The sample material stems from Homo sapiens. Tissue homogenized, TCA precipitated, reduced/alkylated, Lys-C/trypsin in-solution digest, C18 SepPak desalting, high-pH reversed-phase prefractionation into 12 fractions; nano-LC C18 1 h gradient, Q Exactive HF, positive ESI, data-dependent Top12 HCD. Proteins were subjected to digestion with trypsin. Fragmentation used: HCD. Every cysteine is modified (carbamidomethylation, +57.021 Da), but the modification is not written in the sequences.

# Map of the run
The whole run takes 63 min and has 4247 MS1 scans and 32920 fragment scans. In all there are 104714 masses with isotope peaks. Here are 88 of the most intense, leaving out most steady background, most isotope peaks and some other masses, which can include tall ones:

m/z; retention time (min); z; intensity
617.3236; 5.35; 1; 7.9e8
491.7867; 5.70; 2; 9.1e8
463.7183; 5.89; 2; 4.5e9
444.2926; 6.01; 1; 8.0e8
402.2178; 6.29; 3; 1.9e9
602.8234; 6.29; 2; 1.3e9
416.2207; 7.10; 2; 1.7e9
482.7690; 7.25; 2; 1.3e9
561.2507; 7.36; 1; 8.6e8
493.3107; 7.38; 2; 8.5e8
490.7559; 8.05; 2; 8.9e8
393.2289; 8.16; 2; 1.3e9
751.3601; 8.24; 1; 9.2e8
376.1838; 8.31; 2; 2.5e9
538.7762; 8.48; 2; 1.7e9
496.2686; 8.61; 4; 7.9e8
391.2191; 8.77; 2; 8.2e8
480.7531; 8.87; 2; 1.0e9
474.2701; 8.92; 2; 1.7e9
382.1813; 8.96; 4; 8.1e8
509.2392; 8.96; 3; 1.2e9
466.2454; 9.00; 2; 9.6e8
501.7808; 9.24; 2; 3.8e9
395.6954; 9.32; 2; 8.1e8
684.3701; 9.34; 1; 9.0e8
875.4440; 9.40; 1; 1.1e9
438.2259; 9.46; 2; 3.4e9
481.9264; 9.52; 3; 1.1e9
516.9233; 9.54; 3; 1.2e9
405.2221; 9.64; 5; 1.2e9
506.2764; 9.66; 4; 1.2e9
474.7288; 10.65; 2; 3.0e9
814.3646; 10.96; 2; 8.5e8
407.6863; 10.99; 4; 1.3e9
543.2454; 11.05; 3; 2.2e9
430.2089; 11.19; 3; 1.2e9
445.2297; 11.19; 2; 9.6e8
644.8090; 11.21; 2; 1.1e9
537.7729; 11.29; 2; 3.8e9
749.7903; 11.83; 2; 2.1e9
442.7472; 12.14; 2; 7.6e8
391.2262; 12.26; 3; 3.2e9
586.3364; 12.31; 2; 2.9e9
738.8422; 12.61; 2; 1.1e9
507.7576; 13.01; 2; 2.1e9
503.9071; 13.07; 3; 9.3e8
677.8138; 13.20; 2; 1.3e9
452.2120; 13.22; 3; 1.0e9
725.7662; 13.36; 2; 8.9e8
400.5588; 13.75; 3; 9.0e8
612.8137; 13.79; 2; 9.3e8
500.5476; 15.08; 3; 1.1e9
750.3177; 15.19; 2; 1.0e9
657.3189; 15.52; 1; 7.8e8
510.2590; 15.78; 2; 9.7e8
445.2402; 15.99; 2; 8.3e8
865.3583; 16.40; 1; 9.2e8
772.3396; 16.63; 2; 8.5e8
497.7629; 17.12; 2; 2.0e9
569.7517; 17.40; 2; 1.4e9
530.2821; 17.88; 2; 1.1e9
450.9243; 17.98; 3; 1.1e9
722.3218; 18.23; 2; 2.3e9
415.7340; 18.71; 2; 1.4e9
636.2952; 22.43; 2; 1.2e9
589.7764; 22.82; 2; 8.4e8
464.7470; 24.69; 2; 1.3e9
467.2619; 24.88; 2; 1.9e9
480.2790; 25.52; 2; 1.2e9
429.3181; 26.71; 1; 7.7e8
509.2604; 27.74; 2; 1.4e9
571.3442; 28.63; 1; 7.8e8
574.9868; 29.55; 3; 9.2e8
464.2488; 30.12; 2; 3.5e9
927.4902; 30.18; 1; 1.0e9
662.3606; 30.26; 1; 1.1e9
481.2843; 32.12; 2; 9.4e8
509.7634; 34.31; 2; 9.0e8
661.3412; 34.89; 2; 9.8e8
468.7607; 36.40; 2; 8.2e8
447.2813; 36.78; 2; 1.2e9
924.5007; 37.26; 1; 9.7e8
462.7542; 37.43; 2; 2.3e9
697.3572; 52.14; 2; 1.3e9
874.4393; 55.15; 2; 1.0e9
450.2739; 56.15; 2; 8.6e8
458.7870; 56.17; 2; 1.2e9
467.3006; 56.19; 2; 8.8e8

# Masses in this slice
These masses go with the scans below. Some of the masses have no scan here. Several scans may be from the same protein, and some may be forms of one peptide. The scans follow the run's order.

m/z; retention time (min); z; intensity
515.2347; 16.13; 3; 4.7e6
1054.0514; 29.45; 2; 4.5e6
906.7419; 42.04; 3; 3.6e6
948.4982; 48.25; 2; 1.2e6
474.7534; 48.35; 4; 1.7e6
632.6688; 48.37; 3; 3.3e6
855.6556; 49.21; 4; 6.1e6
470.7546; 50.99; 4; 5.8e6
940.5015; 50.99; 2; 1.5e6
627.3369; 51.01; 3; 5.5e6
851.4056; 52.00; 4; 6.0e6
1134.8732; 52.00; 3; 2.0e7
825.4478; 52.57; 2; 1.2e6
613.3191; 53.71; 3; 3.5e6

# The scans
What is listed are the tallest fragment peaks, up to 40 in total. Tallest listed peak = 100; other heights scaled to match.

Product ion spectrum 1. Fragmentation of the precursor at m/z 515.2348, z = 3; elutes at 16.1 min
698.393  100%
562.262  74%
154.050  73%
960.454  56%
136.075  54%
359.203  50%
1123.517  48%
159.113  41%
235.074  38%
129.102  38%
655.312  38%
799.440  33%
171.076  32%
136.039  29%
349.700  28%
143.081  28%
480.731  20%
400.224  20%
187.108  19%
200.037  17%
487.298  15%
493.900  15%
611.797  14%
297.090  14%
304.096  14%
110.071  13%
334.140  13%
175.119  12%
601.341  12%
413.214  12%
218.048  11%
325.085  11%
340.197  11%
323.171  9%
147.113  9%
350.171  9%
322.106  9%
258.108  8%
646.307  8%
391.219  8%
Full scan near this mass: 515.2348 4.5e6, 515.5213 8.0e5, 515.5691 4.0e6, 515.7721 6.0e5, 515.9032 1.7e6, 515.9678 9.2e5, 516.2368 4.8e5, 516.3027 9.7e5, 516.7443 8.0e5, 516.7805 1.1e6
Peak assignments: nothing assigned
Proposed peptide: no peptide assigned

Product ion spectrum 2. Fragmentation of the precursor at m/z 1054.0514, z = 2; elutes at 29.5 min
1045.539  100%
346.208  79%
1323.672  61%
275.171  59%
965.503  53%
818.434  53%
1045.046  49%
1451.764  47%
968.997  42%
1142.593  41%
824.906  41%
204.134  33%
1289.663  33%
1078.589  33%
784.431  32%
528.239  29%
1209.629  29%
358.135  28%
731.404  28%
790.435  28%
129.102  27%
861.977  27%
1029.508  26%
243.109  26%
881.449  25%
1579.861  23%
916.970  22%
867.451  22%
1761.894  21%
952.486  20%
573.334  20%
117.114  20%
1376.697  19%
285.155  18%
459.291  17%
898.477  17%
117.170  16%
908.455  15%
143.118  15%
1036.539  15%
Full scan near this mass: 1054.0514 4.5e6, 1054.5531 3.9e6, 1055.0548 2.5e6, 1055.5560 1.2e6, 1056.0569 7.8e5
Peak assignments: 204.134: y2, 275.171: y3, 346.208: y4, 459.291: y5, 573.334: y6, 731.404: y8, 818.434: y9, 965.503: y10, 1078.589: y11, 1209.629: y12, 1323.672: y13, 1451.764: y14, 1579.861: y15, 790.435: y15 2+, 968.997: y18 2+, 285.155: b3, 528.239: b5, 784.431: b7, 898.477: b8, 1029.508: b9, 1142.593: b10, 1289.663: b11, 1376.697: b12, 824.906: b15 2+, 1761.894: b16, 881.449: b16 2+, 916.970: b17 2+, 952.486: b18 2+, 129.102: y1-H2O, 908.455: b17-NH3 2+, 143.118: a2, 1045.046: prec-H2O 2+, 1045.539: prec-NH3 2+, 243.109: int NQ, 358.135: int NQD
Proposed peptide: AVNQDKKNMLFSGTNIAAGK
ID confidence: very high
Protein: Sarcoplasmic/endoplasmic reticulum calcium ATPase 2 (ATP2A2, P16615) (or a close relative)

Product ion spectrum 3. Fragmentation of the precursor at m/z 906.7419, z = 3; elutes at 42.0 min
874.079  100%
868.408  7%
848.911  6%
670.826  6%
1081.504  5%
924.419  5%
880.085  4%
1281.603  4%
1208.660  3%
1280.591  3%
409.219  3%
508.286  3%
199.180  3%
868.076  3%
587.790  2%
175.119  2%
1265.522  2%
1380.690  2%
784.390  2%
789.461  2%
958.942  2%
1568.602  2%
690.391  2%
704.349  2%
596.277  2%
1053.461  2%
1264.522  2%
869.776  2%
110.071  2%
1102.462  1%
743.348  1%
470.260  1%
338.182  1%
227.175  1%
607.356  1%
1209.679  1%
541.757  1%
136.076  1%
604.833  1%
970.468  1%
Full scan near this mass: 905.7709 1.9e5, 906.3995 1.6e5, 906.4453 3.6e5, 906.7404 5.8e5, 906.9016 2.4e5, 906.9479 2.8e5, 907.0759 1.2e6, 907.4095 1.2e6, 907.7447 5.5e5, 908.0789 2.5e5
Peak assignments: 175.119: y1, 704.349: y6, 587.790: y10 2+, 924.419: b8, 1053.461: b9, 1280.591: b11, 670.826: y12-H3PO4 2+, 784.390: y14-H3PO4 2+, 848.911: y15-H3PO4 2+, 958.942: b17-H3PO4 2+, 874.079: prec-H3PO4 3+, 1281.603: b11 iso1
Proposed peptide: AFTGREFDELNPS(+79.97)AQRDACLNAR
ID confidence: high
Protein: Sarcoplasmic/endoplasmic reticulum calcium ATPase 2 (ATP2A2, P16615)

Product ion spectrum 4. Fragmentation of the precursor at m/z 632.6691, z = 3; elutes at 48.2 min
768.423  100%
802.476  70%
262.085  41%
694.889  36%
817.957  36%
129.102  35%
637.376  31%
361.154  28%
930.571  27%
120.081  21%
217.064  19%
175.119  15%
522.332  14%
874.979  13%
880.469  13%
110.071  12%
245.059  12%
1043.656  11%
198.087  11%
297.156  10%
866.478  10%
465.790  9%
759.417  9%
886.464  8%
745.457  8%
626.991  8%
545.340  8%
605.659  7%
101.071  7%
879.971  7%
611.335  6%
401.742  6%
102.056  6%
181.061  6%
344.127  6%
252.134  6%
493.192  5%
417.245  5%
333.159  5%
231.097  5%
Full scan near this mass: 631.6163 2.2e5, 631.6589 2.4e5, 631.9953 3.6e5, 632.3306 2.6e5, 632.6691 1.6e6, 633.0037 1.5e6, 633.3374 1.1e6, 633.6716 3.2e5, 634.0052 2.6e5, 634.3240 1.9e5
Peak assignments: 175.119: y1, 417.245: y3, 545.340: y4, 745.457: y6, 802.476: y7, 401.742: y7 2+, 930.571: y8, 465.790: y8 2+, 1043.656: y9, 522.332: y9 2+, 637.376: y11 2+, 694.889: y12 2+, 768.423: y13 2+, 817.957: y14 2+, 874.979: y15 2+, 262.085: b2, 361.154: b3, 759.417: y13-H2O 2+, 198.087: b2-CH4SO, 245.059: b2-NH3, 297.156: b3-CH4SO, 344.127: b3-NH3, 333.159: a3, 611.335: prec-CH4SO 3+, 626.991: prec-NH3 3+, 231.097: int TE, 493.192: int FDTE, 102.056: imm(E), 120.081: imm(F)
Proposed peptide: M(+15.99)NVFDTELKGLSKIER
ID confidence: very high
Protein: Sarcoplasmic/endoplasmic reticulum calcium ATPase 2 (ATP2A2, P16615)

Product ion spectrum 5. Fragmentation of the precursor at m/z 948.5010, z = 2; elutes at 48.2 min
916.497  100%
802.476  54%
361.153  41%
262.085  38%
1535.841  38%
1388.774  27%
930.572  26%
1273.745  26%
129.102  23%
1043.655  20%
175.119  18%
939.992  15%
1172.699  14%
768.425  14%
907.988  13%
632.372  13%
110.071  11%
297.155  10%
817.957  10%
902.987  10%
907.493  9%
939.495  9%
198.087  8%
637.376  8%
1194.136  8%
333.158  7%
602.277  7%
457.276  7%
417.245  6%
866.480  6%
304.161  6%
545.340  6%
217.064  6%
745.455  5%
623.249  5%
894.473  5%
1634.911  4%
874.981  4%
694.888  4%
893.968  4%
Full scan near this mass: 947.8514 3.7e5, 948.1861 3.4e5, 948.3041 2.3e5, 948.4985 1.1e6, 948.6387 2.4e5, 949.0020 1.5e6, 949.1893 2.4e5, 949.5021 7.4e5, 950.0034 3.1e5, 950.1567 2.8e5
Same neutral mass as scan 4, at another charge and at about the same time. Shared peaks include that scan's y7, y8, y9, y11 2+, y12 2+, y13 2+, y14 2+ and y15 2+.
Peak assignments: 175.119: y1, 304.161: y2, 417.245: y3, 545.340: y4, 632.372: y5, 745.455: y6, 802.476: y7, 930.572: y8, 1043.655: y9, 1172.699: y10, 1273.745: y11, 637.376: y11 2+, 1388.774: y12, 694.888: y12 2+, 1535.841: y13, 768.425: y13 2+, 1634.911: y14, 817.957: y14 2+, 874.981: y15 2+, 262.085: b2, 361.153: b3, 623.249: b5, 457.276: y8-NH3 2+, 198.087: b2-CH4SO, 297.155: b3-CH4SO, 333.158: a3, 916.497: prec-CH4SO 2+, 939.495: prec-H2O 2+, 939.992: prec-NH3 2+
Proposed peptide: M(+15.99)NVFDTELKGLSKIER
ID confidence: very high
Protein: Sarcoplasmic/endoplasmic reticulum calcium ATPase 2 (ATP2A2, P16615)

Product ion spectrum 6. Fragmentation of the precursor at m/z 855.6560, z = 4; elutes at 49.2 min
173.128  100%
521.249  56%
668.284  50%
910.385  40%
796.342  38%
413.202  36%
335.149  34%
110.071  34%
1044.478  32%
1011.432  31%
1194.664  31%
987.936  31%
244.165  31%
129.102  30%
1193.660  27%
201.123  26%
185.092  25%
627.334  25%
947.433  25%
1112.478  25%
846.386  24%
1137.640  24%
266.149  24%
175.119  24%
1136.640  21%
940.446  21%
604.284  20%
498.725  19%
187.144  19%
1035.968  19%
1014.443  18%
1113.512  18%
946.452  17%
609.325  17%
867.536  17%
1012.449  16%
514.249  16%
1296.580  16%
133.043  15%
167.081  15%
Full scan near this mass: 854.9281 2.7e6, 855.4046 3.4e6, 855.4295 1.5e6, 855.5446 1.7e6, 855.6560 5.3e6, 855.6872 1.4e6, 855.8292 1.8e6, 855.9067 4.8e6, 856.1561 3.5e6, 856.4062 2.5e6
Peak assignments: 175.119: y1, 335.149: y2, 521.249: y4, 668.284: y5, 796.342: y6, 910.385: y7, 1011.432: y8, 1112.478: y9, 987.936: y17 2+, 1044.478: y18 2+, 1296.580: y23 2+, 201.123: b2, 846.386: y7-CH4SO, 947.433: y8-CH4SO, 604.284: y10-H2O 2+, 1035.968: y18-NH3 2+, 173.128: a2, 167.081: int PS-H2O, 185.092: int PS, 413.202: int PSVE, 514.249: int PSVET, 627.334: int PSVETL, 133.043: imm(C(cam))
Proposed peptide: SLPSVETLGCTSVICSDKTGTLTTNQM(+15.99)SVCR selected as M+1
ID confidence: high
Protein: Sarcoplasmic/endoplasmic reticulum calcium ATPase 2 (ATP2A2, P16615) (or a close relative)

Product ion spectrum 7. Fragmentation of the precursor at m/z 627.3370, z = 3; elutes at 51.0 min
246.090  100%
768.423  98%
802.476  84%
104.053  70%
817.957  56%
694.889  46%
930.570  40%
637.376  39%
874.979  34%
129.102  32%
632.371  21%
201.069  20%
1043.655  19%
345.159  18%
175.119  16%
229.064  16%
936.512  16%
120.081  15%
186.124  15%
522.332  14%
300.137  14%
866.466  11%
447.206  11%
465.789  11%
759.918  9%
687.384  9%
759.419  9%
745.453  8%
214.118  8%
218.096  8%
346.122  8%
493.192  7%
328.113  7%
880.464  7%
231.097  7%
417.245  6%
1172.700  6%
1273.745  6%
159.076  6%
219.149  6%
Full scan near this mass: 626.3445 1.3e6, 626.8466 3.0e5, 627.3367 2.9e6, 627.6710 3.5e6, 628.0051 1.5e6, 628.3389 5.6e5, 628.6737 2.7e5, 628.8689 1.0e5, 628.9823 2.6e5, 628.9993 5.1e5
Compared with scan 4, this peptide measures about 16.00 Da lighter. The peaks in common include that scan's y8 2+, y9, y9 2+, y11 2+, y12 2+, y13 2+, y14 2+ and y15 2+. Shifted by that mass: that scan's b2 to 246.090, b3 to 345.159.
Peak assignments: 175.119: y1, 417.245: y3, 632.371: y5, 745.453: y6, 802.476: y7, 930.570: y8, 465.789: y8 2+, 1043.655: y9, 522.332: y9 2+, 1172.700: y10, 1273.745: y11, 637.376: y11 2+, 694.889: y12 2+, 768.423: y13 2+, 817.957: y14 2+, 874.979: y15 2+, 246.090: b2, 345.159: b3, 759.419: y13-H2O 2+, 866.466: y15-NH3 2+, 229.064: b2-NH3, 218.096: a2, 186.124: int KG, 214.118: int NV, 231.097: int TE, 328.113: int DTE-H2O, 346.122: int DTE, 493.192: int FDTE, 104.053: imm(M), 120.081: imm(F), 759.918: y13-H2O 2+ iso1
Proposed peptide: MNVFDTELKGLSKIER
ID confidence: very high
Protein: Sarcoplasmic/endoplasmic reticulum calcium ATPase 2 (ATP2A2, P16615)

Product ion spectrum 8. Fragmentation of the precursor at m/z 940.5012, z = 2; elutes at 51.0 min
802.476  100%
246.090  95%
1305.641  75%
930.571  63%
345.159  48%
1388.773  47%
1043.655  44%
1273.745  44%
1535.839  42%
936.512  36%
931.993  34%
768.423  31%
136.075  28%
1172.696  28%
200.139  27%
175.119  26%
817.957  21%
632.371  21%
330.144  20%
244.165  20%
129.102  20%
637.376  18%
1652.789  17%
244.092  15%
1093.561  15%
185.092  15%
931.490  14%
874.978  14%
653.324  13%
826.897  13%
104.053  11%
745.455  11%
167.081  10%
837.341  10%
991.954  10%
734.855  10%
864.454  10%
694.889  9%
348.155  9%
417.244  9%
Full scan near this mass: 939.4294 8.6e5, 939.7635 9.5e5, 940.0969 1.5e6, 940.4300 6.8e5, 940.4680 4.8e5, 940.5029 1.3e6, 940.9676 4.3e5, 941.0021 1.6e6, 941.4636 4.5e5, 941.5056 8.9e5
Same neutral mass as scan 7, in a different charge state and at about the same time. Recurring here: scan 7's y9, y10, y11, y11 2+, y12 2+, y13 2+, y14 2+ and y15 2+.
Peak assignments: 175.119: y1, 417.244: y3, 632.371: y5, 745.455: y6, 802.476: y7, 930.571: y8, 1043.655: y9, 1172.696: y10, 1273.745: y11, 637.376: y11 2+, 1388.773: y12, 694.889: y12 2+, 1535.839: y13, 768.423: y13 2+, 817.957: y14 2+, 874.978: y15 2+, 246.090: b2, 345.159: b3, 837.341: b7, 931.490: prec-H2O 2+, 931.993: prec-NH3 2+, 104.053: imm(M)
Proposed peptide: MNVFDTELKGLSKIER
ID confidence: very high
Protein: Sarcoplasmic/endoplasmic reticulum calcium ATPase 2 (ATP2A2, P16615)

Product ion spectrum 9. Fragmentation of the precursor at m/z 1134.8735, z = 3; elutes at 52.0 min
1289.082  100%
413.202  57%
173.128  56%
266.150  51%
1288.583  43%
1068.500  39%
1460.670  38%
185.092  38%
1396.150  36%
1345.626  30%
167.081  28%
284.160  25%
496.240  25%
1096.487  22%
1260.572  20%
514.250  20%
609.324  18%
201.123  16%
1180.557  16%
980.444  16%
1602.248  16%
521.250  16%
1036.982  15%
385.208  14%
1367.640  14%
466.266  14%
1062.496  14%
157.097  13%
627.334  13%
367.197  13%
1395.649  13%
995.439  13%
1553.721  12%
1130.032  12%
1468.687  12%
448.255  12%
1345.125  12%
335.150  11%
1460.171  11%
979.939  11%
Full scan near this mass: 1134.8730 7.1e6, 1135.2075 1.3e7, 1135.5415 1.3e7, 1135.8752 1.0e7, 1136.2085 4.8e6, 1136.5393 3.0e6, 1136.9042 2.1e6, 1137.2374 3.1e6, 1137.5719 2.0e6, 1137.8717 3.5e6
Peak assignments: 335.150: y2, 521.250: y4, 995.439: y8, 1096.487: y9, 1367.640: y12, 1468.687: y13, 979.939: y17 2+, 1288.583: y23 2+, 1345.125: y24 2+, 1395.649: y25 2+, 1460.171: y26 2+, 201.123: b2, 385.208: b4, 367.197: b4-H2O, 466.266: b5-H2O, 173.128: a2, 266.150: int PSV-H2O, 284.160: int PSV, 413.202: int PSVE, 514.250: int PSVET, 627.334: int PSVETL, 980.444: y17 2+ iso1, 1289.082: y23 2+ iso1, 1345.626: y24 2+ iso1, 1396.150: y25 2+ iso1
Proposed peptide: SLPSVETLGCTSVICSDKTGTLTTNQMSVCR
ID confidence: high
Protein: Sarcoplasmic/endoplasmic reticulum calcium ATPase 2 (ATP2A2, P16615) (or a close relative)

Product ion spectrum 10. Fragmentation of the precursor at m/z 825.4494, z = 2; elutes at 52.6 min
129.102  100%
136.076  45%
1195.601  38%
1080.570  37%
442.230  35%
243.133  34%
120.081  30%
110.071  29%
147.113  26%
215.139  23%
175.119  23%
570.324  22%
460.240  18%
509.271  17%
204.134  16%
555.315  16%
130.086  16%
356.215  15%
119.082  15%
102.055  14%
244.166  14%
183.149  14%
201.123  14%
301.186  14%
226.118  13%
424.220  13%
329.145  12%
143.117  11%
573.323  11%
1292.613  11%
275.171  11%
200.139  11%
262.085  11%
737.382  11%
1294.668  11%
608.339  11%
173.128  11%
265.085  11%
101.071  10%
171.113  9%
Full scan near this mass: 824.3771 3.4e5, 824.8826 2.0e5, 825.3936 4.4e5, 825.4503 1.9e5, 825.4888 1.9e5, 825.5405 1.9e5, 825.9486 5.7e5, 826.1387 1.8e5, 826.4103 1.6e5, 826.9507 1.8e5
Peak assignments: 147.113: y1, 204.134: y2, 275.171: y3, 509.271: y5, 608.339: y6, 737.382: y7, 1080.570: y10, 1195.601: y11, 1294.668: y12, 570.324: b5, 129.102: y1-H2O, 130.086: y1-NH3, 226.118: b2-NH3, 442.230: int NLVD, 102.055: imm(E), 120.081: imm(F)
Proposed peptide: KNLVDPFVEVSFAGK
ID confidence: very high
Protein: Dysferlin (DYSF, O75923) (or a close relative)

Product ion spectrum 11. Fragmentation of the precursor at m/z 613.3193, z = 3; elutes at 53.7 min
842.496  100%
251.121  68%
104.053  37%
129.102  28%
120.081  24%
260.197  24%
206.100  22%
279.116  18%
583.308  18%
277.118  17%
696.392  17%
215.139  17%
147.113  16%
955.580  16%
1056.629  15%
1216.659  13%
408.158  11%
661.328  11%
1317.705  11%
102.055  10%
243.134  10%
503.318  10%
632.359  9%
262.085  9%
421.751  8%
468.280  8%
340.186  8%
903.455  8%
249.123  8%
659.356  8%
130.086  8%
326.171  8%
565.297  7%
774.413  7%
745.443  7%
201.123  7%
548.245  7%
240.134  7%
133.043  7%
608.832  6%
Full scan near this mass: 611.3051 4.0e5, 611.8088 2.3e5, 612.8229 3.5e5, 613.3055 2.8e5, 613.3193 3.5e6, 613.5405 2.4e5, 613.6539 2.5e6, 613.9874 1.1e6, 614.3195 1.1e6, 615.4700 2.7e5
Peak assignments: 147.113: y1, 260.197: y2, 503.318: y4, 632.359: y5, 745.443: y6, 842.496: y7, 421.751: y7 2+, 955.580: y8, 1056.629: y9, 1216.659: y10, 608.832: y10 2+, 1317.705: y11, 659.356: y11 2+, 279.116: b2, 408.158: b3, 129.102: y1-H2O, 130.086: y1-NH3, 251.121: a2, 215.139: int LT, 243.134: int EL, 249.123: int FE-CO, 262.085: int TC, 277.118: int FE, 340.186: int PLE, 468.280: int PLEK, 583.308: int PLEKD, 696.392: int PLEKDL, 102.055: imm(E), 104.053: imm(M), 120.081: imm(F), 133.043: imm(C(cam))
Proposed peptide: MFELTCTLPLEKDLK
ID confidence: very high
Protein: Dysferlin (DYSF, O75923)

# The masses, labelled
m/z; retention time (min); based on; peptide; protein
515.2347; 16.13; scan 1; no label; -
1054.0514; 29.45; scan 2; AVNQDKKNMLFSGTNIAAGK; ATP2A2 (or a close relative)
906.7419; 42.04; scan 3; AFTGREFDELNPS(+79.97)AQRDACLNAR; ATP2A2
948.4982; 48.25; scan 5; M(+15.99)NVFDTELKGLSKIER; ATP2A2
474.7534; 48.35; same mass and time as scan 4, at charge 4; M(+15.99)NVFDTELKGLSKIER; ATP2A2
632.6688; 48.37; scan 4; M(+15.99)NVFDTELKGLSKIER; ATP2A2
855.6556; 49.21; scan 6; SLPSVETLGCTSVICSDKTGTLTTNQM(+15.99)SVCR selected as M+1; ATP2A2 (or a close relative)
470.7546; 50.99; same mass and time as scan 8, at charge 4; MNVFDTELKGLSKIER; ATP2A2
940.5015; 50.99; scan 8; MNVFDTELKGLSKIER; ATP2A2
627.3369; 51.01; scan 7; MNVFDTELKGLSKIER; ATP2A2
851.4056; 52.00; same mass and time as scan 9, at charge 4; SLPSVETLGCTSVICSDKTGTLTTNQMSVCR; ATP2A2 (or a close relative)
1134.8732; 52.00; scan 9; SLPSVETLGCTSVICSDKTGTLTTNQMSVCR; ATP2A2 (or a close relative)
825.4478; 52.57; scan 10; KNLVDPFVEVSFAGK; DYSF (or a close relative)
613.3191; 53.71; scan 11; MFELTCTLPLEKDLK; DYSF

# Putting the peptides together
- Scans 2, 3, 4, 5, 6, 7, 8 and 9: 4 peptides of Sarcoplasmic/endoplasmic reticulum calcium ATPase 2 (ATP2A2, P16615). These scans cover residues 199-218, 335-365, 452-467 and 651-673 of its 1042 residues. 2 of the peptides could also come from a close relative.
- Scans 10 and 11: 2 peptides of Dysferlin (DYSF, O75923). These scans cover residues 413-427 and 1630-1644 of its 2080 residues. 1 of the peptides could also come from a close relative.